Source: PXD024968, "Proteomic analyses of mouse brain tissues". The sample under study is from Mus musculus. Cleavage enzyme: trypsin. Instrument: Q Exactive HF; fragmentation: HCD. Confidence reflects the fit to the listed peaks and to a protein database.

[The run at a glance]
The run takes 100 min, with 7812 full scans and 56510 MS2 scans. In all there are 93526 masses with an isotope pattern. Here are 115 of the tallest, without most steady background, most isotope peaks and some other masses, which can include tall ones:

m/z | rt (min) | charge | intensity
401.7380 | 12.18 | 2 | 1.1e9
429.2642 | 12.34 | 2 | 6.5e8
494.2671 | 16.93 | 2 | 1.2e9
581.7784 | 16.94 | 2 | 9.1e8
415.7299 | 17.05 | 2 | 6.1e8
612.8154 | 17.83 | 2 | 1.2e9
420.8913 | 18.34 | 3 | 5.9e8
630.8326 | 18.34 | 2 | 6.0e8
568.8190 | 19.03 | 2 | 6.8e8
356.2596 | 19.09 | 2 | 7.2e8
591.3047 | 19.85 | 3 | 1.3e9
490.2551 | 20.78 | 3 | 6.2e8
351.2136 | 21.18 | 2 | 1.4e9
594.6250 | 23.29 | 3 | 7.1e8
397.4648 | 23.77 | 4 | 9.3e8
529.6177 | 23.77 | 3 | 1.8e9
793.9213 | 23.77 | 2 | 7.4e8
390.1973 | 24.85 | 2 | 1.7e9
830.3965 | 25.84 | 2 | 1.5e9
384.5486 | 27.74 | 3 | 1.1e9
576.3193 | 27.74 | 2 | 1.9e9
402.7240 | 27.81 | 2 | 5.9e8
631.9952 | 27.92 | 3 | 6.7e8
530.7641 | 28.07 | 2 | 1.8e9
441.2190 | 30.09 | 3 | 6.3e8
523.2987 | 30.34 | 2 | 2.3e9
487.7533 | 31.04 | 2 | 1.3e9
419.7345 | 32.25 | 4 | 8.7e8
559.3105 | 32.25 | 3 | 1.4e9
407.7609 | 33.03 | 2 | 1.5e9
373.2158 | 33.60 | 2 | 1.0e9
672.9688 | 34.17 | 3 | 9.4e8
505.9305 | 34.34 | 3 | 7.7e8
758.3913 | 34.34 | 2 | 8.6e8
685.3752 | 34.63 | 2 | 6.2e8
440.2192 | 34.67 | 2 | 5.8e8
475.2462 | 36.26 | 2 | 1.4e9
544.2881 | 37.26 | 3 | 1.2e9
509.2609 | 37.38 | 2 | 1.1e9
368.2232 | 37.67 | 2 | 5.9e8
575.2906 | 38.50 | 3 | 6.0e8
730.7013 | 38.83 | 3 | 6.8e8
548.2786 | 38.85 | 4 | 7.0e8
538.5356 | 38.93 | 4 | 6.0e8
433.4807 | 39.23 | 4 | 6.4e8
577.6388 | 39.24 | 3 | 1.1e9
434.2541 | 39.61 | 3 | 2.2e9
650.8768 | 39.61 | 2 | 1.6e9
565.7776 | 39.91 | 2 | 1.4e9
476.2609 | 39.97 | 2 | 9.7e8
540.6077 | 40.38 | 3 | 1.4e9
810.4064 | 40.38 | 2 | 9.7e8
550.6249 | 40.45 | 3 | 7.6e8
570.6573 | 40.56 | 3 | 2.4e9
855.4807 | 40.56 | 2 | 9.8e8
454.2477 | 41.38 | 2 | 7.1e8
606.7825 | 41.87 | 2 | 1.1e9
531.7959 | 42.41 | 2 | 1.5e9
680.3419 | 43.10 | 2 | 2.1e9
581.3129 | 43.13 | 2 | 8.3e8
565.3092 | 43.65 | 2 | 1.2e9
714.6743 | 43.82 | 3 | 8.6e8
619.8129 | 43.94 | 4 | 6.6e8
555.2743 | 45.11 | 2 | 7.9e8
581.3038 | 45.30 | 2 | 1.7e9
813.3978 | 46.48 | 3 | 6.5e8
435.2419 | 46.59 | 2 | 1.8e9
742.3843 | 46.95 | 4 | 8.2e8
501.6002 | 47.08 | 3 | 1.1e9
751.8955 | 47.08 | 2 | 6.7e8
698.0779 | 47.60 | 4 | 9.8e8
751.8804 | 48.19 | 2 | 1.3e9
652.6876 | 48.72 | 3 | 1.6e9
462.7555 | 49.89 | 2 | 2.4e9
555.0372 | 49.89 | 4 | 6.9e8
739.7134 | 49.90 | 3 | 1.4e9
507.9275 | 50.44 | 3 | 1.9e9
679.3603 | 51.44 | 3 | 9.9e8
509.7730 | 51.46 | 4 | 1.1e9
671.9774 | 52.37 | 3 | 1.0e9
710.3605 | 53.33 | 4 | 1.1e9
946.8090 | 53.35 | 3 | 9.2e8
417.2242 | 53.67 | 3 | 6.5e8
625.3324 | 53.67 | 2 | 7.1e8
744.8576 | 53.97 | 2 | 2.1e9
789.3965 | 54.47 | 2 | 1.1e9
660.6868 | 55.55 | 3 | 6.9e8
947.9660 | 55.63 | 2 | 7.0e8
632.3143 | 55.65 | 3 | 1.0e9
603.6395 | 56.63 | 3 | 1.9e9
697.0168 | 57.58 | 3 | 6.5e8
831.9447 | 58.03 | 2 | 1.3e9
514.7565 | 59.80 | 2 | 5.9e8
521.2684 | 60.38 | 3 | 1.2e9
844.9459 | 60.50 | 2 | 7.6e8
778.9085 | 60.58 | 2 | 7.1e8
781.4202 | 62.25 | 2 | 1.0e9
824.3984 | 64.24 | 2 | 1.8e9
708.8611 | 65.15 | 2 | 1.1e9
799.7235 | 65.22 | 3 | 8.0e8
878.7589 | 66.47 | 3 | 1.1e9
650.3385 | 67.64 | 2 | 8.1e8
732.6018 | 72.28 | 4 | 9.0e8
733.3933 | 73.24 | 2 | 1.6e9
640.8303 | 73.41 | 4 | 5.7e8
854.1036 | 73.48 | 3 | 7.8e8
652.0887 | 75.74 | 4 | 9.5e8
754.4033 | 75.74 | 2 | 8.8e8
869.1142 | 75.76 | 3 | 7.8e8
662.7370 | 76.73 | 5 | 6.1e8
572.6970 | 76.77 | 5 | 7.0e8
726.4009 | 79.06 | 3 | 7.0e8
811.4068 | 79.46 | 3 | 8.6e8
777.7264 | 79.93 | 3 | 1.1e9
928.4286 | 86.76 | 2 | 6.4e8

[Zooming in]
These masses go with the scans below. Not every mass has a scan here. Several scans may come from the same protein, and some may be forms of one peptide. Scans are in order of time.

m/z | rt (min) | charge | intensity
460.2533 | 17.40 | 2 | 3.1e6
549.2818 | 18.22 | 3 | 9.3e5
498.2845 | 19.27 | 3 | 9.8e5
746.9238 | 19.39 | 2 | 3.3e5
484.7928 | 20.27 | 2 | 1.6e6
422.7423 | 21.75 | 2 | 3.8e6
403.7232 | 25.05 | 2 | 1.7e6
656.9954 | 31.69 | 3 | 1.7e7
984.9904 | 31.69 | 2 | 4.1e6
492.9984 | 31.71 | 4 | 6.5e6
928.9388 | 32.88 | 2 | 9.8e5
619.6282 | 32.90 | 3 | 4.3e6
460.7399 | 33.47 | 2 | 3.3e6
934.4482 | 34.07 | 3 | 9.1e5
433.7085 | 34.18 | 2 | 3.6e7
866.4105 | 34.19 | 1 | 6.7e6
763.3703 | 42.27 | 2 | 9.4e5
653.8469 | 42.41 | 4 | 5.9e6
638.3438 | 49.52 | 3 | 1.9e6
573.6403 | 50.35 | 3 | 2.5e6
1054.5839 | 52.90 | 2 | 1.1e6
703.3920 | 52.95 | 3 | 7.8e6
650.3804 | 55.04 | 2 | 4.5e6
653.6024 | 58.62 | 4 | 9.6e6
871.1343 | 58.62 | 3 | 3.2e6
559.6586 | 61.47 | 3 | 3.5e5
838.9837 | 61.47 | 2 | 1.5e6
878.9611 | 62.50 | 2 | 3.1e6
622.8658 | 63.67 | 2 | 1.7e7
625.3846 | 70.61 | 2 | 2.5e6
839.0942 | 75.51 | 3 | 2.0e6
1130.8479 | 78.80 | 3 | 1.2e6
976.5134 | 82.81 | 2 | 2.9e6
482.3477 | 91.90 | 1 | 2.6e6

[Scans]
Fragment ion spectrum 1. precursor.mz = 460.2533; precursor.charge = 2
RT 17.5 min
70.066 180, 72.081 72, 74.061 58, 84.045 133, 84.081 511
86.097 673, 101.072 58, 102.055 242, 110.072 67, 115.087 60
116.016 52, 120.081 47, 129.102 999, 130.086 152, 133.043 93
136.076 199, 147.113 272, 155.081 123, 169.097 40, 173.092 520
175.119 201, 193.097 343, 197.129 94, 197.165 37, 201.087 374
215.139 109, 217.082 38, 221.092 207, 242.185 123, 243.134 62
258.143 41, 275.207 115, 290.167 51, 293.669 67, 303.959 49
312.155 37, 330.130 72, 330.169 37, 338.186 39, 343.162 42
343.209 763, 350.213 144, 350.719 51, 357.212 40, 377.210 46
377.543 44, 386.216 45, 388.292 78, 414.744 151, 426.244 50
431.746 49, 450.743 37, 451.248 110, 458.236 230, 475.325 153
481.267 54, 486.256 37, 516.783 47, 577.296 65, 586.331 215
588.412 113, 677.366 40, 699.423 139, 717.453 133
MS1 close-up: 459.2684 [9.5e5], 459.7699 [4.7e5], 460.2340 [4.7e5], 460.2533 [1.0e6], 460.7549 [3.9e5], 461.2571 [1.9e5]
What it could be:
1. GYLKDPAR	0.99
Ions assigned: 175.119 is y(1)+, 343.209 is y(3)+, 458.236 is y(4)+, 586.331 is y(5)+, 293.669 is y(5)++, 350.213 is y(6)++, 431.746 is y(7)++, 221.092 is b(2)+, 577.296 is b(5)+, 193.097 is a(2)+, 451.248 is p-H2O++, 357.212 is internal-LKD, 70.066 is imm(P), 84.081 is imm(K-NH3), 86.097 is imm(L/I), 136.076 is imm(Y)

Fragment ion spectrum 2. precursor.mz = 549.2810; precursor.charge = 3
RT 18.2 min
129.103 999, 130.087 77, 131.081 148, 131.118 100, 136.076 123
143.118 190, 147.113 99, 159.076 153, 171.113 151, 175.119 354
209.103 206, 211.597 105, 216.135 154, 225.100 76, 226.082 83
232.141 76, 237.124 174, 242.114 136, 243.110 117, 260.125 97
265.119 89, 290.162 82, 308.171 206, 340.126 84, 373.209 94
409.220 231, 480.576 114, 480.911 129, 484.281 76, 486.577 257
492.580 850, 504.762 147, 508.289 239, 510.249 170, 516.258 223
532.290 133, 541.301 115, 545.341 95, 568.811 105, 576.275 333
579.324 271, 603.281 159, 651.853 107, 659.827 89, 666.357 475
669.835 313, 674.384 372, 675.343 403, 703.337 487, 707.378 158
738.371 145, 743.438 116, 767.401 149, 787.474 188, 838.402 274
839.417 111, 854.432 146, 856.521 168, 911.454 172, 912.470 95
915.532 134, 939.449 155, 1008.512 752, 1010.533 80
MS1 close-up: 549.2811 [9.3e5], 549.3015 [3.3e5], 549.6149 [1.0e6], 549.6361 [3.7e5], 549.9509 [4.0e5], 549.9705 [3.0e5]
What it could be:
1. VAHSDKPGSTSAVSFR	0.99
Ions assigned: 175.119 is y(1)+, 409.220 is y(3)+, 508.289 is y(4)+, 579.324 is y(5)+, 290.162 is y(5)++, 666.357 is y(6)+, 767.401 is y(7)+, 854.432 is y(8)+, 911.454 is y(9)+, 1008.512 is y(10)+, 504.762 is y(10)++, 568.811 is y(11)++, 669.835 is y(13)++, 738.371 is y(14)++, 492.580 is y(14)+++, 516.258 is y(15)+++, 171.113 is b(2)+, 308.171 is b(3)+, 143.118 is a(2)+, 242.114 is internal-PGS, 260.125 is internal-TSA, 340.126 is internal-HSD

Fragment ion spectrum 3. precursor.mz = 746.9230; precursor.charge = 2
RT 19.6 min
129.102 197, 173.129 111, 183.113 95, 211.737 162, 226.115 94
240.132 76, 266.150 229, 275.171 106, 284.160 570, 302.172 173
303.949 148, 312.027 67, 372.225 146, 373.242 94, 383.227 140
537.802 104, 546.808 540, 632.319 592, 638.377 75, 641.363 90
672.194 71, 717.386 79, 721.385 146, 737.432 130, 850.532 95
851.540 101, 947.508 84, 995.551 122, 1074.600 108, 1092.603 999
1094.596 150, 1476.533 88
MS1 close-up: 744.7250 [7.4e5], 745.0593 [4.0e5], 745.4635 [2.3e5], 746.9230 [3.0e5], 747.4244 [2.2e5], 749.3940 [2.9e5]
What it could be:
1. VTTVPPEKPATPQK	0.90
Ions assigned: 275.171 is y(2)+, 372.225 is y(3)+, 641.363 is y(6)+, 995.551 is y(9)+, 1092.603 is y(10)+, 546.808 is y(10)++, 302.172 is b(3)+, 129.102 is y(1)-H2O+, 1074.600 is y(10)-H2O+, 537.802 is y(10)-H2O++, 183.113 is b(2)-H2O+, 284.160 is b(3)-H2O+, 383.227 is b(4)-H2O+, 173.129 is a(2)+

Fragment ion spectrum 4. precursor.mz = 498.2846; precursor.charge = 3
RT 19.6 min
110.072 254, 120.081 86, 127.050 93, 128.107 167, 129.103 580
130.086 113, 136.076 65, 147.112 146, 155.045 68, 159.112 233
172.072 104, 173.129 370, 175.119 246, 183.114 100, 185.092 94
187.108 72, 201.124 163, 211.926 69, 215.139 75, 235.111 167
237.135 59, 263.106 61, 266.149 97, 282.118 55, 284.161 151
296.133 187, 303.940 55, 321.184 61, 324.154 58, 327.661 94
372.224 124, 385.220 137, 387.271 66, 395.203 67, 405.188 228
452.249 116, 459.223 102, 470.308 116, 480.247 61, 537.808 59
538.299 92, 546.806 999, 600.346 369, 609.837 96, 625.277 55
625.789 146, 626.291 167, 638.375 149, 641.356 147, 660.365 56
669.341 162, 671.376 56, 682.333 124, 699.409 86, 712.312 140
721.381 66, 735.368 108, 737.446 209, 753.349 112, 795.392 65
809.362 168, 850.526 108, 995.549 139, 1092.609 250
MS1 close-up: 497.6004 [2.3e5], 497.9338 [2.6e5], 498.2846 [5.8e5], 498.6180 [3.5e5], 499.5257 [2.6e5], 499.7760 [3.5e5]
The same neutral mass as scan 3, at another charge and at about the same time. The peaks in common include that scan's y(3)+, y(6)+, y(9)+, y(10)+ and y(10)++.
What it could be:
1. VTTVPPEKPATPQK	0.99
Ions assigned: 147.112 is y(1)+, 372.224 is y(3)+, 237.135 is y(4)++, 641.356 is y(6)+, 321.184 is y(6)++, 995.549 is y(9)+, 1092.609 is y(10)+, 546.806 is y(10)++, 201.124 is b(2)+, 609.837 is b(12)++, 129.103 is y(1)-H2O+, 130.086 is y(1)-NH3+, 537.808 is y(10)-H2O++, 538.299 is y(10)-NH3++, 183.114 is b(2)-H2O+, 284.161 is b(3)-H2O+, 173.129 is a(2)+, 324.154 is internal-PPE, 452.249 is internal-PPEK

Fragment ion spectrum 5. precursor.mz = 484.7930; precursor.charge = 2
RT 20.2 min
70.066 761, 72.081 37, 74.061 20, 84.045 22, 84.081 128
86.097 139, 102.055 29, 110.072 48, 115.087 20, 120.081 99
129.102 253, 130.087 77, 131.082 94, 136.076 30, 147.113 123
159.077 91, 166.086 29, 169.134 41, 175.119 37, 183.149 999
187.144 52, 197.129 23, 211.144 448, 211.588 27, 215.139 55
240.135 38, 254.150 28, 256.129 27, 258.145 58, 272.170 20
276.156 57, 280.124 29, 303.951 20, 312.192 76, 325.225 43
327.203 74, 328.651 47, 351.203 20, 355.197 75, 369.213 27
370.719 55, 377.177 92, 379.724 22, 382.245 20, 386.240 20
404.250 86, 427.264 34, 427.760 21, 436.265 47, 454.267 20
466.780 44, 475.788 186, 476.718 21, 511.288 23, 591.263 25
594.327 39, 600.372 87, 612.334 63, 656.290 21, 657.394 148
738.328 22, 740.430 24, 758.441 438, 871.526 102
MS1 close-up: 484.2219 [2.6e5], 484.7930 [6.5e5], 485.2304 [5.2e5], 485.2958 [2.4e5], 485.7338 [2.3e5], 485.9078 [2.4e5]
What it could be:
1. IPKEPKEK	0.70
2. PIKEPKEK	0.25
The order of two neighbouring residues is in doubt.
Ions assigned for the first candidate: 147.113 is y(1)+, 276.156 is y(2)+, 404.250 is y(3)+, 758.441 is y(6)+, 379.724 is y(6)++, 211.144 is b(2)+, 129.102 is y(1)-H2O+, 130.087 is y(1)-NH3+, 258.145 is y(2)-H2O+, 386.240 is y(3)-H2O+, 612.334 is y(5)-H2O+, 740.430 is y(6)-H2O+, 370.719 is y(6)-H2O++, 183.149 is a(2)+, 475.788 is p-H2O++, 355.197 is internal-PKE, 70.066 is imm(P), 84.045 is imm(E-H2O), 84.081 is imm(K-NH3), 86.097 is imm(L/I), 102.055 is imm(E)

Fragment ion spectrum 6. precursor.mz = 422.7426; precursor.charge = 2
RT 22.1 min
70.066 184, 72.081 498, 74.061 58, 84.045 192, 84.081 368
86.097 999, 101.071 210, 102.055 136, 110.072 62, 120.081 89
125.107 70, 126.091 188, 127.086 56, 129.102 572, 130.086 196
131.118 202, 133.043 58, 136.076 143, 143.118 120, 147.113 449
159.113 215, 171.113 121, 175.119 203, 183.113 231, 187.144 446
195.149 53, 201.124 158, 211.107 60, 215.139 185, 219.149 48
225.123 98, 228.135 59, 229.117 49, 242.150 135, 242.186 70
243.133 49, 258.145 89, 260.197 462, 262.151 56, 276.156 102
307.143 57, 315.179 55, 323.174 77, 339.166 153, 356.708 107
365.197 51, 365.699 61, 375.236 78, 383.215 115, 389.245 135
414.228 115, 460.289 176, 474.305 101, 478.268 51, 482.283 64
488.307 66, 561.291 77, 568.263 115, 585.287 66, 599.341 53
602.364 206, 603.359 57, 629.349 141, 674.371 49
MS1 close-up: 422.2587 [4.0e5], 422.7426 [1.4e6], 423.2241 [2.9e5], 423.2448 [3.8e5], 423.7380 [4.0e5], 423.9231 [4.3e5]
What it could be:
1. EVQVIEK	0.75
2. DLQVELK	0.05
More than one peptide fits the precursor and some of the fragments.
Ions assigned for the first candidate: 147.113 is y(1)+, 276.156 is y(2)+, 488.307 is y(4)+, 229.117 is b(2)+, 129.102 is y(1)-H2O+, 130.086 is y(1)-NH3+, 258.145 is y(2)-H2O+, 599.341 is y(5)-NH3+, 211.107 is b(2)-H2O+, 339.166 is b(3)-H2O+, 102.055 is a(1)+, 201.124 is a(2)+, 414.228 is p-NH3++, 72.081 is imm(V), 84.045 is imm(E-H2O), 84.081 is imm(K-NH3), 86.097 is imm(L/I), 101.071 is imm(Q)

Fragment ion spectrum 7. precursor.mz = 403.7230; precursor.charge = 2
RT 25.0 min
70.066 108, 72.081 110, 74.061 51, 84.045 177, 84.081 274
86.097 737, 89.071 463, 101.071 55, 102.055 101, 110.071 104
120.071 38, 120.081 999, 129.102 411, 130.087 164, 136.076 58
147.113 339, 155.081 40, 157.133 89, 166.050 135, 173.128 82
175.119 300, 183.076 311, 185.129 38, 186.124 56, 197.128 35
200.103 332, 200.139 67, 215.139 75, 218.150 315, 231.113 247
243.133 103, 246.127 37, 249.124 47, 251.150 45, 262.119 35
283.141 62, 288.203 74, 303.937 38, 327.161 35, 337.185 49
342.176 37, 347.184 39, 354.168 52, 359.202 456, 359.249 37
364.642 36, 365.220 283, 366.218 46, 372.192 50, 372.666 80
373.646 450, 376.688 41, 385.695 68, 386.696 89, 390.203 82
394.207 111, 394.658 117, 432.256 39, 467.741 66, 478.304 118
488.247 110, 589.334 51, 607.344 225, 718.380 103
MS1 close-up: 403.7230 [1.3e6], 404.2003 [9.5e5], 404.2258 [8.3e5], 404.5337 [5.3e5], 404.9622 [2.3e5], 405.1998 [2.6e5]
What it could be:
1. AQEIFAK	0.99
Ions assigned: 147.113 is y(1)+, 218.150 is y(2)+, 365.220 is y(3)+, 478.304 is y(4)+, 607.344 is y(5)+, 200.103 is b(2)+, 129.102 is y(1)-H2O+, 130.087 is y(1)-NH3+, 200.139 is y(2)-H2O+, 589.334 is y(5)-H2O+, 718.380 is y(6)-NH3+, 359.202 is y(6)-H2O++, 183.076 is b(2)-NH3+, 215.139 is internal-EI-CO, 243.133 is internal-EI, 372.192 is internal-EIF-H2O, 390.203 is internal-EIF, 84.045 is imm(E-H2O), 84.081 is imm(K-NH3), 86.097 is imm(L/I), 101.071 is imm(Q), 102.055 is imm(E), 120.081 is imm(F)

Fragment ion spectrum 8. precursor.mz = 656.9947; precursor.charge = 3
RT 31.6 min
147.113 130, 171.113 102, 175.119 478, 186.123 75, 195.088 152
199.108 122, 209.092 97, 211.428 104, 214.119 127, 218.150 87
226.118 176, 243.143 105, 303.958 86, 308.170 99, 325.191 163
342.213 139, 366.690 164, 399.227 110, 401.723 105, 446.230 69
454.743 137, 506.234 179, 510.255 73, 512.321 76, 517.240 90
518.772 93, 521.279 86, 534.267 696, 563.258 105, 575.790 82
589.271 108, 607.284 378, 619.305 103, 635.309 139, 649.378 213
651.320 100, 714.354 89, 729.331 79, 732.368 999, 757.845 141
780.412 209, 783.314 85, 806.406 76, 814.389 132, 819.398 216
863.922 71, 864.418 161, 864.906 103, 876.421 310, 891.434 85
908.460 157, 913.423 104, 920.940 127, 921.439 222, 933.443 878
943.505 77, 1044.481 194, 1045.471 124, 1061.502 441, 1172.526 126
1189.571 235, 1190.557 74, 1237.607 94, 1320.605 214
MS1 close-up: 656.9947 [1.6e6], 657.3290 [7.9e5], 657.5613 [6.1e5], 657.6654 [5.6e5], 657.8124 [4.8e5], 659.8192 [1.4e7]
What it could be:
1. KNVLGHMQQGGSPTPFDR	0.99
Ions assigned: 175.119 is y(1)+, 534.267 is y(4)+, 635.309 is y(5)+, 732.368 is y(6)+, 366.690 is y(6)++, 819.398 is y(7)+, 876.421 is y(8)+, 933.443 is y(9)+, 1061.502 is y(10)+, 1189.571 is y(11)+, 1320.605 is y(12)+, 729.331 is y(13)++, 757.845 is y(14)++, 814.389 is y(15)++, 863.922 is y(16)++, 920.940 is y(17)++, 243.143 is b(2)+, 342.213 is b(3)+, 512.321 is b(5)+, 649.378 is b(6)+, 325.191 is b(6)++, 780.412 is b(7)+, 454.743 is b(8)++, 518.772 is b(9)++, 575.790 is b(11)++, 1237.607 is b(12)+, 619.305 is b(12)++, 517.240 is y(4)-NH3+, 714.354 is y(6)-H2O+, 1044.481 is y(10)-NH3+, 1172.526 is y(11)-NH3+, 226.118 is b(2)-NH3+, 446.230 is b(8)-NH3++, 510.255 is b(9)-NH3++, 651.320 is p-NH3+++, 171.113 is internal-LG, 186.123 is internal-NV-CO, 195.088 is internal-GH, 199.108 is internal-PT, 214.119 is internal-NV, 308.170 is internal-LGH, 921.439 is y(17)++ isotope

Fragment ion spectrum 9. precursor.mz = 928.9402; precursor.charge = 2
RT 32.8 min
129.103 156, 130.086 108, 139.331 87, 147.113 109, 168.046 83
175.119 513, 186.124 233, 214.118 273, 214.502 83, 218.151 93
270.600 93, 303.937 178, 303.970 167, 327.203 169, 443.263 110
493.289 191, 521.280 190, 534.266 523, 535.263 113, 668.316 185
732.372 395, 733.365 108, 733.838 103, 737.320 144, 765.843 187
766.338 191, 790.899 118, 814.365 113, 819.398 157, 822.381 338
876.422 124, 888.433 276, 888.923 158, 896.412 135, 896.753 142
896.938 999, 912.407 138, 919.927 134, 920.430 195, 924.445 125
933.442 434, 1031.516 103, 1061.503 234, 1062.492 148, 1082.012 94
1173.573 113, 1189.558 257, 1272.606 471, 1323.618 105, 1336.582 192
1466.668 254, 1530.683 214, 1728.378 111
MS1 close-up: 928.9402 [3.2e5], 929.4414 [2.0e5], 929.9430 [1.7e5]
Relative to scan 8, this peptide measures about 112.10 Da lighter. Recurring here: that scan's y(1)+, y(4)+, y(6)+, y(7)+, y(8)+, y(9)+, y(10)+ and y(11)+. Moved by the same mass: that scan's b(7)+ to 668.316 (b(6)+ here).
What it could be:
1. NVLGHM(ox)QQGGSPTPFDR	0.99
Ions assigned: 175.119 is y(1)+, 534.266 is y(4)+, 732.372 is y(6)+, 819.398 is y(7)+, 876.422 is y(8)+, 933.442 is y(9)+, 1061.503 is y(10)+, 1189.558 is y(11)+, 1336.582 is y(12)+, 737.320 is y(13)++, 1530.683 is y(14)+, 765.843 is y(14)++, 822.381 is y(15)++, 214.118 is b(2)+, 327.203 is b(3)+, 521.280 is b(5)+, 668.316 is b(6)+, 924.445 is b(8)+, 1323.618 is b(13)+, 1466.668 is y(14)-CH4SO+, 733.838 is y(14)-CH4SO++, 186.124 is a(2)+, 493.289 is a(5)+, 896.938 is p-CH4SO++, 919.927 is p-H2O++, 920.430 is p-NH3++

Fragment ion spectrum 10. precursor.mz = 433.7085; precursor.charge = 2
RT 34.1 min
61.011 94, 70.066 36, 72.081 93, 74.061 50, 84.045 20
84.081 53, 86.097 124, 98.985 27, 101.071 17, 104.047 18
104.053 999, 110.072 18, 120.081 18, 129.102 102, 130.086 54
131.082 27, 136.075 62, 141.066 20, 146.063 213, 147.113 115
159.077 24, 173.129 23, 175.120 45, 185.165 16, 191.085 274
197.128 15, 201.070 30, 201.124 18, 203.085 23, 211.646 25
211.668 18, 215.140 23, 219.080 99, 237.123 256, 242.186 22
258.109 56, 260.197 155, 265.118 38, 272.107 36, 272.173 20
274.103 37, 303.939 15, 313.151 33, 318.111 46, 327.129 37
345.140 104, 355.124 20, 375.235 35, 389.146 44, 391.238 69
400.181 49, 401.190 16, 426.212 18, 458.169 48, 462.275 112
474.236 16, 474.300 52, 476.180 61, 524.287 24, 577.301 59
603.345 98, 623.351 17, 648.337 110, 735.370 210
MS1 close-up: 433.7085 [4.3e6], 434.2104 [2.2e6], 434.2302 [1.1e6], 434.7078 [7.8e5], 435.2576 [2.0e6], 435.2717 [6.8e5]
What it could be:
1. MSADAMLK	0.99
Ions assigned: 147.113 is y(1)+, 260.197 is y(2)+, 391.238 is y(3)+, 462.275 is y(4)+, 577.301 is y(5)+, 648.337 is y(6)+, 735.370 is y(7)+, 219.080 is b(2)+, 476.180 is b(5)+, 129.102 is y(1)-H2O+, 130.086 is y(1)-NH3+, 242.186 is y(2)-H2O+, 201.070 is b(2)-H2O+, 272.107 is b(3)-H2O+, 458.169 is b(5)-H2O+, 191.085 is a(2)+, 131.082 is internal-SA-CO, 141.066 is internal-SA-H2O, 159.077 is internal-SA, 203.085 is internal-AM, 258.109 is internal-ADA, 274.103 is internal-SAD, 318.111 is internal-DAM, 345.140 is internal-SADA, 389.146 is internal-ADAM, 84.081 is imm(K-NH3), 86.097 is imm(L/I), 104.053 is imm(M)

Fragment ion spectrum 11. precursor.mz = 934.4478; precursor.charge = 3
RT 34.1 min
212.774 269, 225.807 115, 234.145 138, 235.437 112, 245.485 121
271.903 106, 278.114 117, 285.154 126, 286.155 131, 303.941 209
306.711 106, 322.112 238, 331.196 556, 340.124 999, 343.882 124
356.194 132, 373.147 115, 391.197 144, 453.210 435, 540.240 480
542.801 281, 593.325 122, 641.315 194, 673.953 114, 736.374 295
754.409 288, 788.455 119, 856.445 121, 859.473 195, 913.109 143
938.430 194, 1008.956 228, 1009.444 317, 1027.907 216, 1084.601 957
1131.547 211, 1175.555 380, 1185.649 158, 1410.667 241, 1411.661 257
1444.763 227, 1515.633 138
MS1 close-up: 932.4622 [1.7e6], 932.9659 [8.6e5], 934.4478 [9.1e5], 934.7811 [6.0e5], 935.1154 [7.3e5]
What it could be:
1. DSHISPVSDAC(cam)STGTTTPQASEKLPSK	0.99
Ions assigned: 234.145 is y(2)+, 331.196 is y(3)+, 788.455 is y(7)+, 859.473 is y(8)+, 1084.601 is y(10)+, 542.801 is y(10)++, 1185.649 is y(11)+, 593.325 is y(11)++, 1444.763 is y(14)+, 1131.547 is y(22)++, 340.124 is b(3)+, 453.210 is b(4)+, 540.240 is b(5)+, 736.374 is b(7)+, 938.430 is b(9)+, 1009.444 is b(10)+, 1515.633 is b(15)+, 322.112 is b(3)-H2O+

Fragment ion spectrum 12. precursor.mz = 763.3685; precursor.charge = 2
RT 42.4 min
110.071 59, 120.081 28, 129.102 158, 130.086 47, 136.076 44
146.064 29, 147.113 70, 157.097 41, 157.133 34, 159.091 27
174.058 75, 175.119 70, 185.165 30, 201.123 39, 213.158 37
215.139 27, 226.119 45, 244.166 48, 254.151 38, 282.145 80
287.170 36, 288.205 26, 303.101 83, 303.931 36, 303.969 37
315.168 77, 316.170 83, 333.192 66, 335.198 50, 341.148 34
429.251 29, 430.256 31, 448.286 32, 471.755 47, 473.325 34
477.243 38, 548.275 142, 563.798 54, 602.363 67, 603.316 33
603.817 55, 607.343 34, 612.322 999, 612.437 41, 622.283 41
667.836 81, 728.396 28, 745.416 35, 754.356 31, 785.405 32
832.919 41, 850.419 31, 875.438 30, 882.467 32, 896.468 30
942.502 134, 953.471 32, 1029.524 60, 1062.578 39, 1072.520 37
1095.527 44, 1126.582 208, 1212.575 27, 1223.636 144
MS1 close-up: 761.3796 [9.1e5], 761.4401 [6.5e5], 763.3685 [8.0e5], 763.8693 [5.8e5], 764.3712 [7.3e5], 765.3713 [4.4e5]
What it could be:
1. (ac)-MEPPSPQDEGLRK	0.99
Ions assigned: 147.113 is y(1)+, 473.325 is y(4)+, 602.363 is y(5)+, 942.502 is y(8)+, 471.755 is y(8)++, 1029.524 is y(9)+, 1126.582 is y(10)+, 563.798 is y(10)++, 1223.636 is y(11)+, 612.322 is y(11)++, 174.058 is b(1)+, 303.101 is b(2)+, 129.102 is y(1)-H2O+, 130.086 is y(1)-NH3+, 603.316 is y(11)-H2O++, 603.817 is y(11)-NH3++, 667.836 is y(12)-H2O++, 146.064 is a(1)+, 754.356 is p-H2O++, 226.119 is internal-PQ, 282.145 is internal-PPS, 341.148 is internal-PQD, 622.283 is internal-PPSPQD

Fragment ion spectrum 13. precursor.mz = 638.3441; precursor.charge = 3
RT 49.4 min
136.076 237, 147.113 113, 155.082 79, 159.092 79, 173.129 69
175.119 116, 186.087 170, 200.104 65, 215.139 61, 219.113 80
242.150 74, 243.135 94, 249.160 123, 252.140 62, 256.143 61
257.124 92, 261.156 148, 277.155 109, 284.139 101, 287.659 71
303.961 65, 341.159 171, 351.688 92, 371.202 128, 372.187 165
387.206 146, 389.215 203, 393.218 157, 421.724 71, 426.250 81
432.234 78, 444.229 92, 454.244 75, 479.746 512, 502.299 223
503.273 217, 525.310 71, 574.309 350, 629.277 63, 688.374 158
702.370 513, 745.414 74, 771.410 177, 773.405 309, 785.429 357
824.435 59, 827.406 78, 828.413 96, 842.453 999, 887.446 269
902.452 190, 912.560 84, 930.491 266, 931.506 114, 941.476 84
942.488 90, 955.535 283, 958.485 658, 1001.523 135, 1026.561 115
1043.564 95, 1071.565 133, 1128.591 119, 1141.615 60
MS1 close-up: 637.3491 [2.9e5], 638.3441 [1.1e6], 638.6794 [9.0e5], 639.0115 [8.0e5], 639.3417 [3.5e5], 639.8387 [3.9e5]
What it could be:
1. RQFAAQANAIGPWIQNK	0.99
Ions assigned: 147.113 is y(1)+, 261.156 is y(2)+, 389.215 is y(3)+, 502.299 is y(4)+, 688.374 is y(5)+, 785.429 is y(6)+, 393.218 is y(6)++, 842.453 is y(7)+, 421.724 is y(7)++, 955.535 is y(8)+, 432.234 is b(3)+, 503.273 is b(4)+, 252.140 is b(4)++, 574.309 is b(5)+, 287.659 is b(5)++, 702.370 is b(6)+, 351.688 is b(6)++, 773.405 is b(7)+, 387.206 is b(7)++, 887.446 is b(8)+, 444.229 is b(8)++, 958.485 is b(9)+, 479.746 is b(9)++, 1071.565 is b(10)+, 1128.591 is b(11)+, 371.202 is y(3)-H2O+, 372.187 is y(3)-NH3+, 243.135 is b(4)-H2O++, 745.414 is a(7)+, 930.491 is a(9)+, 155.082 is internal-GP, 186.087 is internal-AN, 200.104 is internal-AQ, 219.113 is internal-FA, 242.150 is internal-IQ, 256.143 is internal-PW-CO, 257.124 is internal-ANA, 284.139 is internal-PW, 341.159 is internal-GPW, 454.244 is internal-IGPW, 159.092 is imm(W)

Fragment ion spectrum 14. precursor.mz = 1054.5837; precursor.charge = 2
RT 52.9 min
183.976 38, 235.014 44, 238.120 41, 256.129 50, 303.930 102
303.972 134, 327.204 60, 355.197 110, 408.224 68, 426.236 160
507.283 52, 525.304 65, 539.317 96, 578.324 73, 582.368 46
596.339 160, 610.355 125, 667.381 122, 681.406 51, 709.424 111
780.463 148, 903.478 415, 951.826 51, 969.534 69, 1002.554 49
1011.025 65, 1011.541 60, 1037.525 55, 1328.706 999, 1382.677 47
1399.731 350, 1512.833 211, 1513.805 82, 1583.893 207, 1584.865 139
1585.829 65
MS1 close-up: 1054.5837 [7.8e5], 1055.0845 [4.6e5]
What it could be:
1. GLPSAVALAPQTVPVEKDTSK	0.99
Ions assigned: 578.324 is y(5)+, 903.478 is y(8)+, 1002.554 is y(9)+, 1328.706 is y(12)+, 1399.731 is y(13)+, 1512.833 is y(14)+, 969.534 is y(19)++, 355.197 is b(4)+, 426.236 is b(5)+, 525.304 is b(6)+, 596.339 is b(7)+, 709.424 is b(8)+, 780.463 is b(9)+, 408.224 is b(5)-H2O+, 327.204 is a(4)+, 238.120 is internal-PSA-H2O, 256.129 is internal-PSA, 539.317 is internal-PSAVAL

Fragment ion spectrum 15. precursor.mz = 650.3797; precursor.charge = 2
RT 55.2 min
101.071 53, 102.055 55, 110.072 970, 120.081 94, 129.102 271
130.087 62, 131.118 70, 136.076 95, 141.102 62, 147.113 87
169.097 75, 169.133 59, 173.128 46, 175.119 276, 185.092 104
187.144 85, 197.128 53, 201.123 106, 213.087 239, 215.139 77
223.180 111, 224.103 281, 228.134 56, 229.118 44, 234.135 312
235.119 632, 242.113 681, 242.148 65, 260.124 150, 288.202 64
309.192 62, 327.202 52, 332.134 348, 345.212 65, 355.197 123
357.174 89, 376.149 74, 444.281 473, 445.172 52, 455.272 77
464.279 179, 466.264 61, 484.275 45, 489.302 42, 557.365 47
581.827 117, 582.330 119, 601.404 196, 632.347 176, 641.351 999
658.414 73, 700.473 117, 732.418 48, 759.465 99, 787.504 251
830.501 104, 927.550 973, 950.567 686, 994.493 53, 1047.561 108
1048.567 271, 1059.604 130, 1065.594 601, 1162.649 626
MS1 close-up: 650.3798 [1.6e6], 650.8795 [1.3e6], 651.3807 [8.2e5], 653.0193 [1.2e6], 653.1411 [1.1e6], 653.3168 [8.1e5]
What it could be:
1. ASTLPATTLPSLK	0.99
Ions assigned: 147.113 is y(1)+, 444.281 is y(4)+, 557.365 is y(5)+, 658.414 is y(6)+, 759.465 is y(7)+, 830.501 is y(8)+, 927.550 is y(9)+, 464.279 is y(9)++, 260.124 is b(3)+, 129.102 is y(1)-H2O+, 130.087 is y(1)-NH3+, 455.272 is y(9)-H2O++, 242.113 is b(3)-H2O+, 355.197 is b(4)-H2O+, 484.275 is internal-PATTL
Likely also present: HPDYSVSLLLR, charge 2, m/z 650.36; its peaks: 175.119 is y(1)+, 235.119 is b(2)+, 288.202 is y(2)+, 601.404 is y(5)+, 700.473 is y(6)+, 787.504 is y(7)+, 950.567 is y(8)+, 1065.594 is y(9)+, 1162.649 is y(10)+

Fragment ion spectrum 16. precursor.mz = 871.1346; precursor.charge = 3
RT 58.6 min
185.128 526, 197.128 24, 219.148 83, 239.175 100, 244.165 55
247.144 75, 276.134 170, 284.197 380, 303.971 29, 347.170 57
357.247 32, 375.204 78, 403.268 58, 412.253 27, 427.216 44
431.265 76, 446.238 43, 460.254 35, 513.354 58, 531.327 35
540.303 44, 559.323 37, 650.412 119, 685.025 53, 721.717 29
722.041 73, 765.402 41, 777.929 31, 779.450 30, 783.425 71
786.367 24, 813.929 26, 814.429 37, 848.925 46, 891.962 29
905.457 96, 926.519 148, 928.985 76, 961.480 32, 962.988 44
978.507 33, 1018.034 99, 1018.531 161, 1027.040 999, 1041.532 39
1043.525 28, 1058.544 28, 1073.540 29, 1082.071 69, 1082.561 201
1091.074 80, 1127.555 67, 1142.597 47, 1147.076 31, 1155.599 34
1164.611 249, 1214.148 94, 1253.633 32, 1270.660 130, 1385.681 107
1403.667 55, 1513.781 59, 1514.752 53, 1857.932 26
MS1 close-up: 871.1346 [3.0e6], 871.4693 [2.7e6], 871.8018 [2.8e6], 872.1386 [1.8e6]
What it could be:
1. ALVFQPVTELKDQTDFEHRIPK	0.99
Ions assigned: 244.165 is y(2)+, 357.247 is y(3)+, 513.354 is y(4)+, 650.412 is y(5)+, 779.450 is y(6)+, 926.519 is y(7)+, 1041.532 is y(8)+, 1142.597 is y(9)+, 1270.660 is y(10)+, 1385.681 is y(11)+, 1513.781 is y(12)+, 813.929 is y(13)++, 928.985 is y(15)++, 978.507 is y(16)++, 1027.040 is y(17)++, 1091.074 is y(18)++, 1164.611 is y(19)++, 1214.148 is y(20)++, 185.128 is b(2)+, 284.197 is b(3)+, 431.265 is b(4)+, 559.323 is b(5)+, 1253.633 is y(10)-NH3+, 1018.034 is y(17)-H2O++, 1018.531 is y(17)-NH3++, 1082.071 is y(18)-H2O++, 1082.561 is y(18)-NH3++, 1155.599 is y(19)-H2O++, 403.268 is a(4)+, 531.327 is a(5)+, 197.128 is internal-PV, 219.148 is internal-VF-CO, 247.144 is internal-VF, 276.134 is internal-FQ, 375.204 is internal-VFQ, 427.216 is internal-PVTE, 540.303 is internal-PVTEL, 814.429 is y(13)++ isotope

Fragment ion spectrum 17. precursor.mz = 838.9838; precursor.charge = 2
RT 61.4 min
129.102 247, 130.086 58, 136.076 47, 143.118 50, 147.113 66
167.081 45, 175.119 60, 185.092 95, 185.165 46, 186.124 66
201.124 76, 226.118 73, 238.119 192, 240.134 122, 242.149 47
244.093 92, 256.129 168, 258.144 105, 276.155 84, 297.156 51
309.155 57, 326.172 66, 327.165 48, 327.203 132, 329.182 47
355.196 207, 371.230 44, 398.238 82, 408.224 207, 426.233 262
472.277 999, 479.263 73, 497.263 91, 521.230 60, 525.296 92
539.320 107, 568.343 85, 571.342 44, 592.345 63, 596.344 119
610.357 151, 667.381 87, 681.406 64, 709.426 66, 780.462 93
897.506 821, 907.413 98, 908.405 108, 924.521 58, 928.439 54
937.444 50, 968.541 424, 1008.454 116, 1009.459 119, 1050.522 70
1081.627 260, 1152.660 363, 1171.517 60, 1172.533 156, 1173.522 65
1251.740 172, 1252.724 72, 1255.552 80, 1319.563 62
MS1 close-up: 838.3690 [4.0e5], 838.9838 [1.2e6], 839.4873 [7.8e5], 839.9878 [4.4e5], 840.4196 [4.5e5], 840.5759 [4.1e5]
Compared with scan 14, the neutral mass is about 431.20 Da lighter. Recurring here: that scan's b(4)+, b(5)+, b(6)+, b(7)+, b(8)+ and b(9)+. Moved by the same mass: that scan's y(8)+ to 472.277 (y(4)+ here), y(9)+ to 571.342 (y(5)+ here), y(12)+ to 897.506 (y(8)+ here), y(13)+ to 968.541 (y(9)+ here), y(14)+ to 1081.627 (y(10)+ here).
What it could be:
1. GLPSAVALAPQTVPVEK	0.99
Ions assigned: 147.113 is y(1)+, 276.155 is y(2)+, 472.277 is y(4)+, 571.342 is y(5)+, 897.506 is y(8)+, 968.541 is y(9)+, 1081.627 is y(10)+, 1152.660 is y(11)+, 1251.740 is y(12)+, 355.196 is b(4)+, 426.233 is b(5)+, 525.296 is b(6)+, 596.344 is b(7)+, 709.426 is b(8)+, 780.462 is b(9)+, 129.102 is y(1)-H2O+, 130.086 is y(1)-NH3+, 258.144 is y(2)-H2O+, 408.224 is b(5)-H2O+, 143.118 is a(2)+, 327.203 is a(4)+, 398.238 is a(5)+, 568.343 is a(7)+, 167.081 is internal-PS-H2O, 185.092 is internal-PS, 201.124 is internal-TV, 226.118 is internal-PQ, 238.119 is internal-PSA-H2O, 242.149 is internal-AVA, 256.129 is internal-PSA, 297.156 is internal-APQ, 309.155 is internal-PQT-H2O, 326.172 is internal-PVE, 327.165 is internal-PQT, 329.182 is internal-QTV, 539.320 is internal-PSAVAL

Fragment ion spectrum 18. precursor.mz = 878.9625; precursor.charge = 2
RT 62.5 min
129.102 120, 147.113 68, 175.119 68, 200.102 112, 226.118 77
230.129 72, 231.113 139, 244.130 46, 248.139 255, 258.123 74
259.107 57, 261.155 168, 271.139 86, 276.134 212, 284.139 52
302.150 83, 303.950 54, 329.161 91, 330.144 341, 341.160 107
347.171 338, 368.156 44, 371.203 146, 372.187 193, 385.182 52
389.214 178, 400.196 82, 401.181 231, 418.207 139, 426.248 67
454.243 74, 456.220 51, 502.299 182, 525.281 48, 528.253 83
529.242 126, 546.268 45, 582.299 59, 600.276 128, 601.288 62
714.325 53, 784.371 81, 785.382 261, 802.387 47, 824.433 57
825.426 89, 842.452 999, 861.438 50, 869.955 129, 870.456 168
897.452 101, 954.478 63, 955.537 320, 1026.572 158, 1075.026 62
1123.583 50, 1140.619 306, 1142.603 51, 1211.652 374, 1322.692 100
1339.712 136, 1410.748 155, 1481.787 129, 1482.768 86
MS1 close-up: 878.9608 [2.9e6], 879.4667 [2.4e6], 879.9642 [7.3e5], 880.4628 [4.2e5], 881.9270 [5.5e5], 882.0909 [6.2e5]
Compared with scan 13, this peptide measures about 156.10 Da lighter. Shared peaks include that scan's y(1)+, y(2)+, y(3)+, y(4)+, y(7)+ and y(8)+. Moved by the same mass: that scan's b(3)+ to 276.134 (b(2)+ here), b(4)+ to 347.171 (b(3)+ here), b(5)+ to 418.207 (b(4)+ here), b(6)+ to 546.268 (b(5)+ here), b(9)+ to 802.387 (b(8)+ here).
What it could be:
1. QFAAQANAIGPWIQNK	0.99
Ions assigned: 147.113 is y(1)+, 261.155 is y(2)+, 389.214 is y(3)+, 502.299 is y(4)+, 842.452 is y(7)+, 955.537 is y(8)+, 1026.572 is y(9)+, 1140.619 is y(10)+, 1211.652 is y(11)+, 1339.712 is y(12)+, 1410.748 is y(13)+, 1481.787 is y(14)+, 276.134 is b(2)+, 347.171 is b(3)+, 418.207 is b(4)+, 546.268 is b(5)+, 802.387 is b(8)+, 129.102 is y(1)-H2O+, 244.130 is y(2)-NH3+, 371.203 is y(3)-H2O+, 372.187 is y(3)-NH3+, 825.426 is y(7)-NH3+, 1123.583 is y(10)-NH3+, 1322.692 is y(12)-NH3+, 258.123 is b(2)-H2O+, 259.107 is b(2)-NH3+, 329.161 is b(3)-H2O+, 330.144 is b(3)-NH3+, 400.196 is b(4)-H2O+, 401.181 is b(4)-NH3+, 528.253 is b(5)-H2O+, 529.242 is b(5)-NH3+, 600.276 is b(6)-NH3+, 714.325 is b(7)-NH3+, 784.371 is b(8)-H2O+, 897.452 is b(9)-H2O+, 954.478 is b(10)-H2O+, 248.139 is a(2)+, 869.955 is p-H2O++, 200.102 is internal-AQ, 271.139 is internal-AAQ, 284.139 is internal-PW, 341.160 is internal-GPW, 385.182 is internal-AQAN, 454.243 is internal-IGPW, 525.281 is internal-PWIQ, 870.456 is p-H2O++ isotope

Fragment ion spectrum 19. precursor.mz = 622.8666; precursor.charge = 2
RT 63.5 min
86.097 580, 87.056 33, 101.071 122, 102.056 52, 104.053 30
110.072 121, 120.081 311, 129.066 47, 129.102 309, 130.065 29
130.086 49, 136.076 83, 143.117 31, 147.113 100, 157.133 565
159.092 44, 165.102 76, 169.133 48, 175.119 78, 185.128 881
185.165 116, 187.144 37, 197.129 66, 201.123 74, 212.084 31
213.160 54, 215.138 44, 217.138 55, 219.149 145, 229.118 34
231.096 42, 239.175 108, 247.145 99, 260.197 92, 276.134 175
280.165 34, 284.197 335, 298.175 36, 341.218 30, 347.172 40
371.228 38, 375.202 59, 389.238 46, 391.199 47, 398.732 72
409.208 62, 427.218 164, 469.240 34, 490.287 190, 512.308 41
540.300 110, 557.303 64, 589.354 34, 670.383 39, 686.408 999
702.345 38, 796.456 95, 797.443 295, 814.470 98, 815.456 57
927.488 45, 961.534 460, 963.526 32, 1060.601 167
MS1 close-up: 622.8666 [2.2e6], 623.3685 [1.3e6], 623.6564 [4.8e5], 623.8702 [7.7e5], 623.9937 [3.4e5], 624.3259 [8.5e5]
Relative to scan 16, the neutral mass is about 1366.66 Da lighter. The peaks in common include scan 16's b(2)+ and b(3)+. Moved by the same mass: that scan's y(12)+ to 147.113 (y(1)+ here).
What it could be:
1. ALVFQPVTELK	0.99
Ions assigned: 147.113 is y(1)+, 260.197 is y(2)+, 389.238 is y(3)+, 490.287 is y(4)+, 589.354 is y(5)+, 686.408 is y(6)+, 814.470 is y(7)+, 961.534 is y(8)+, 1060.601 is y(9)+, 185.128 is b(2)+, 284.197 is b(3)+, 129.102 is y(1)-H2O+, 130.086 is y(1)-NH3+, 371.228 is y(3)-H2O+, 796.456 is y(7)-H2O+, 797.443 is y(7)-NH3+, 398.732 is y(7)-H2O++, 157.133 is a(2)+, 169.133 is internal-PV-CO, 185.165 is internal-LV-CO, 197.129 is internal-PV, 201.123 is internal-VT, 213.160 is internal-LV, 219.149 is internal-VF-CO, 231.096 is internal-TE, 247.145 is internal-VF, 276.134 is internal-FQ, 280.165 is internal-PVT-H2O, 298.175 is internal-PVT, 375.202 is internal-VFQ, 427.218 is internal-PVTE, 540.300 is internal-PVTEL, 86.097 is imm(L/I), 101.071 is imm(Q), 102.056 is imm(E), 120.081 is imm(F)

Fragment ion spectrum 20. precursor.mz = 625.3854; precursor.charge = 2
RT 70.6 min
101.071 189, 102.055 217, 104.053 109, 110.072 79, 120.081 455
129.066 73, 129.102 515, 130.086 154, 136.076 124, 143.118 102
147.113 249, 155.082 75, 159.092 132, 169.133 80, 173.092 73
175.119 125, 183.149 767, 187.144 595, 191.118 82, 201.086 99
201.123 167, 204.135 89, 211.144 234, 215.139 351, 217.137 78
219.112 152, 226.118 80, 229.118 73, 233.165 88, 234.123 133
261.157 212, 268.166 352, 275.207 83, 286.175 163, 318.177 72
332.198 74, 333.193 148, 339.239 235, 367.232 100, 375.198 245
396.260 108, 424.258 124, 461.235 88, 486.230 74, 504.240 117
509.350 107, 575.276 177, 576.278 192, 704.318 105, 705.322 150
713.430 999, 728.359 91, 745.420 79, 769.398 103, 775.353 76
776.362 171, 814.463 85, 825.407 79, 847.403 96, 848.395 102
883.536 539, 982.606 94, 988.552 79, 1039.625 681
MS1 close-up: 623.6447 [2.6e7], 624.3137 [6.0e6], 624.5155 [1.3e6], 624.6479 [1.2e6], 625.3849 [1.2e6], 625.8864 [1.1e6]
What it could be:
1. PIGVGIPTINLR	0.99
Ions assigned: 175.119 is y(1)+, 713.430 is y(6)+, 883.536 is y(8)+, 982.606 is y(9)+, 1039.625 is y(10)+, 211.144 is b(2)+, 268.166 is b(3)+, 367.232 is b(4)+, 424.258 is b(5)+, 183.149 is a(2)+, 339.239 is a(4)+, 396.260 is a(5)+

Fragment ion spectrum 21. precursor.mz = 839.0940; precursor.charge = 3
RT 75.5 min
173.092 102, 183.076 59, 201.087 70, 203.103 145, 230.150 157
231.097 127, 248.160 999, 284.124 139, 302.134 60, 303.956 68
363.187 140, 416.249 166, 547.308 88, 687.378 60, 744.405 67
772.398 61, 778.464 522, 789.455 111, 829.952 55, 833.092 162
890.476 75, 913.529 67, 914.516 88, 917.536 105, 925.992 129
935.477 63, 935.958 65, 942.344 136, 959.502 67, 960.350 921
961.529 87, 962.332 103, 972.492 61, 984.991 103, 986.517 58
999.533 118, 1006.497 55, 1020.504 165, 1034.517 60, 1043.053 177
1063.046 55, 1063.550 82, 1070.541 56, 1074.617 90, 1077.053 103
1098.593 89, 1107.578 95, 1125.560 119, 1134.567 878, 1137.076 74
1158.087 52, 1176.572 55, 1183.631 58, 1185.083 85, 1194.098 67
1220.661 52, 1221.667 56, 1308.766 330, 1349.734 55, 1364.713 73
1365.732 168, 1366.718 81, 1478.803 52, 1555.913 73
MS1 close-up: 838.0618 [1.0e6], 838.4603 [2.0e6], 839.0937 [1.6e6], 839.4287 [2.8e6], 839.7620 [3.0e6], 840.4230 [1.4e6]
What it could be:
1. EATESFASDPILYRPVAVALDTK + a sodium ion in place of a proton (+21.982 Da) (site open)	0.90
Ions assigned: 248.160 is y(2)+, 363.187 is y(3)+, 547.308 is y(5)+, 913.529 is y(9)+, 1555.913 is y(14)+, 778.464 is y(14)++, 890.476 is y(16)++, 925.992 is y(17)++, 999.533 is y(18)++, 1043.053 is y(19)++, 1107.578 is y(20)++, 1158.087 is y(21)++, 772.398 is y(21)+++, 201.087 is b(2)+, 302.134 is b(3)+, 960.350 is b(9)+, 984.991 is b(18)++, 1020.504 is b(19)++, 1077.053 is b(20)++, 1134.567 is b(21)++, 1185.083 is b(22)++, 230.150 is y(2)-H2O+, 183.076 is b(2)-H2O+, 284.124 is b(3)-H2O+, 942.344 is b(9)-H2O+, 1125.560 is b(21)-H2O++, 1176.572 is b(22)-NH3++, 173.092 is a(2)+, 833.092 is p-H2O+++, 203.103 is internal-TE-CO, 231.097 is internal-TE

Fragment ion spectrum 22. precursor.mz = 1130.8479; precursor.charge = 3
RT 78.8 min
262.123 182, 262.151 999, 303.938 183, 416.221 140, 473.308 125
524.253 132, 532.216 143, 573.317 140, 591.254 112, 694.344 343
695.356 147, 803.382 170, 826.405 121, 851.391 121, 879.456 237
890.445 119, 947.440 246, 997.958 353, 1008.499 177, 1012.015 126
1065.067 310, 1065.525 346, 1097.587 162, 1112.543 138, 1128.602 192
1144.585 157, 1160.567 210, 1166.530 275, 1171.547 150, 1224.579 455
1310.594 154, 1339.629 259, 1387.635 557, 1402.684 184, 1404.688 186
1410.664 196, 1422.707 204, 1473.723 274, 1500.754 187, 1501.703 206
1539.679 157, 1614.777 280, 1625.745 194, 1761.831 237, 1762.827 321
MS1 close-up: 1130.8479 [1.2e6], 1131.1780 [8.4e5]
What it could be:
1. NEKC(cam)NENYTTDFIFNLYSEEGKGIFDSR	0.90
Ions assigned: 262.151 is y(2)+, 524.253 is y(4)+, 694.344 is y(6)+, 879.456 is y(8)+, 1008.499 is y(9)+, 1224.579 is y(11)+, 1387.635 is y(12)+, 1500.754 is y(13)+, 1614.777 is y(14)+, 1761.831 is y(15)+, 532.216 is b(4)+, 1762.827 is y(15)+ isotope

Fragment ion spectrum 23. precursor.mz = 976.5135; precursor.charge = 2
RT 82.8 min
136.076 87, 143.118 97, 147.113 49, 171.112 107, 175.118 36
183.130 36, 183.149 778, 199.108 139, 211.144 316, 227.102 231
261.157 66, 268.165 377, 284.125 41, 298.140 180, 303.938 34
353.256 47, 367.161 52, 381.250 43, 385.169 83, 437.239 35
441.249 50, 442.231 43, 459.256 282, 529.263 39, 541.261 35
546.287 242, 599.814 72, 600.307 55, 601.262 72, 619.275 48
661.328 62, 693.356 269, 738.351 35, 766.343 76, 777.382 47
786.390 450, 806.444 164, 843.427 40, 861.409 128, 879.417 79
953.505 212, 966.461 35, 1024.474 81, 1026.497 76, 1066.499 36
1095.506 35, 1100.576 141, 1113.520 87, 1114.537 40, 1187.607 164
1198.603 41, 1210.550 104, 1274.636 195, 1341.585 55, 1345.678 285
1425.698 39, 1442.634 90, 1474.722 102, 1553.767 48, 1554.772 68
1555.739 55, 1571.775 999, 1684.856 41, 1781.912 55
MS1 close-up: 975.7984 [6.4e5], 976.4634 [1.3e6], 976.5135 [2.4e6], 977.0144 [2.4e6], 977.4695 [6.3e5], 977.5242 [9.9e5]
What it could be:
1. AVPIPEASSFFIFSPTNK	0.99
Ions assigned: 147.113 is y(1)+, 261.157 is y(2)+, 459.256 is y(4)+, 546.287 is y(5)+, 693.356 is y(6)+, 806.444 is y(7)+, 953.505 is y(8)+, 1100.576 is y(9)+, 1187.607 is y(10)+, 1274.636 is y(11)+, 1345.678 is y(12)+, 1474.722 is y(13)+, 1571.775 is y(14)+, 786.390 is y(14)++, 1684.856 is y(15)+, 1781.912 is y(16)+, 171.112 is b(2)+, 268.165 is b(3)+, 381.250 is b(4)+, 441.249 is y(4)-H2O+, 442.231 is y(4)-NH3+, 529.263 is y(5)-NH3+, 1553.767 is y(14)-H2O+, 777.382 is y(14)-H2O++, 143.118 is a(2)+, 353.256 is a(4)+, 183.149 is internal-PI-CO, 199.108 is internal-PT, 211.144 is internal-PI, 227.102 is internal-PE, 298.140 is internal-PEA, 385.169 is internal-PEAS, 437.239 is internal-PIPE, 619.275 is internal-PEASSF, 1554.772 is y(14)-H2O+ isotope
Likely also present: GPELLTM(ox)WFGESEANVR, charge 2, m/z 976.47; its peaks: 175.118 is y(1)+, 284.125 is b(3)+, 861.409 is y(8)+, 1341.585 is y(11)+, 1442.634 is y(12)+

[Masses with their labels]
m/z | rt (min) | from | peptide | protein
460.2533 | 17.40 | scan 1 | GYLKDPAR | Acsl1
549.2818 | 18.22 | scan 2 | VAHSDKPGSTSAVSFR | Vapa
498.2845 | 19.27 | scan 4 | VTTVPPEKPATPQK | Naca
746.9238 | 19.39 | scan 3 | VTTVPPEKPATPQK | Naca
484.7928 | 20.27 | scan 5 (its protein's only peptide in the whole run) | IPKEPKEK (uncertain) | Chd7, if the peptide is right (rests on one peptide)
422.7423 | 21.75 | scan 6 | EVQVIEK (uncertain) | Ttn, if the peptide is right
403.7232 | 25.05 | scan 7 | AQEIFAK | Cacna2d1
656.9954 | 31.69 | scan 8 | KNVLGHMQQGGSPTPFDR | Pfkm
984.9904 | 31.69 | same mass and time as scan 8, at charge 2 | KNVLGHMQQGGSPTPFDR | Pfkm
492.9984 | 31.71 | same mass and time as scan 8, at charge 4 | KNVLGHMQQGGSPTPFDR | Pfkm
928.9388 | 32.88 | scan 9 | NVLGHM(ox)QQGGSPTPFDR | Pfkm
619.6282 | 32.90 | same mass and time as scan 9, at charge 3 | NVLGHM(ox)QQGGSPTPFDR | Pfkm
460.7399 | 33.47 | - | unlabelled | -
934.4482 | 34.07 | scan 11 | DSHISPVSDAC(cam)STGTTTPQASEKLPSK | Naca
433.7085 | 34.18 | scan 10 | MSADAMLK | Tnni2
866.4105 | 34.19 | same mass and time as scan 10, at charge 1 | MSADAMLK | Tnni2
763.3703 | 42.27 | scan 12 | (ac)-MEPPSPQDEGLRK | Cacna1s
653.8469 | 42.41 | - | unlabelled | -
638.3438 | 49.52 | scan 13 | RQFAAQANAIGPWIQNK | Actn2
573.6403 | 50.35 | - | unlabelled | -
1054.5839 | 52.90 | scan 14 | GLPSAVALAPQTVPVEKDTSK | Naca
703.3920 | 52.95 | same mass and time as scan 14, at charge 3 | GLPSAVALAPQTVPVEKDTSK | Naca
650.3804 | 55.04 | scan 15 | ASTLPATTLPSLK | Naca
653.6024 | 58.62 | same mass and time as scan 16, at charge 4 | ALVFQPVTELKDQTDFEHRIPK | Pfkm
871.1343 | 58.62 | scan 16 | ALVFQPVTELKDQTDFEHRIPK | Pfkm
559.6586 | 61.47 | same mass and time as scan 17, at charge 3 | GLPSAVALAPQTVPVEK | Naca
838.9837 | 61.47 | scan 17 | GLPSAVALAPQTVPVEK | Naca
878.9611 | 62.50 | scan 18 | QFAAQANAIGPWIQNK | Actn2
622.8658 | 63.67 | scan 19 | ALVFQPVTELK | Pfkm
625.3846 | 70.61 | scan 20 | PIGVGIPTINLR | Cacna2d1
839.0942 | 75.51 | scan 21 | EATESFASDPILYRPVAVALDTK plus a sodium ion in place of a proton (+21.982 Da), site not determined | Pkm
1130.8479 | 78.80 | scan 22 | NEKC(cam)NENYTTDFIFNLYSEEGKGIFDSR | Pfkm
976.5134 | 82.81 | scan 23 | AVPIPEASSFFIFSPTNK | Cacna1s
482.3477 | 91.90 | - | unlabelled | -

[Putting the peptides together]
- Scans 3, 4, 11, 14, 15 and 17: 5 peptides of Nascent polypeptide-associated complex subunit alpha, muscle-specific form (Naca, P70670). These scans cover residues 1507-1520, 1726-1738, 1753-1779 and 1831-1851 of its 2187 residues.
- Scans 7 and 20: 2 peptides of Voltage-dependent calcium channel subunit alpha-2/delta-1 (Cacna2d1, O08532). These scans cover residues 369-375 and 531-542 of its 1103 residues.
- Scans 8, 9, 16, 19 and 22: 5 peptides of ATP-dependent 6-phosphofructokinase, muscle type (Pfkm, P47857). These scans cover residues 628-673 and 717-738 of its 780 residues.
- Scans 12 and 23: 2 peptides of Voltage-dependent L-type calcium channel subunit alpha-1S (Cacna1s, Q02789). These scans cover residues 1-13 and 770-787 of its 1852 residues.
- Scans 13 and 18: 2 peptides of Alpha-actinin-2 (Actn2, Q9JI91). These scans cover residues 640-656 of its 894 residues.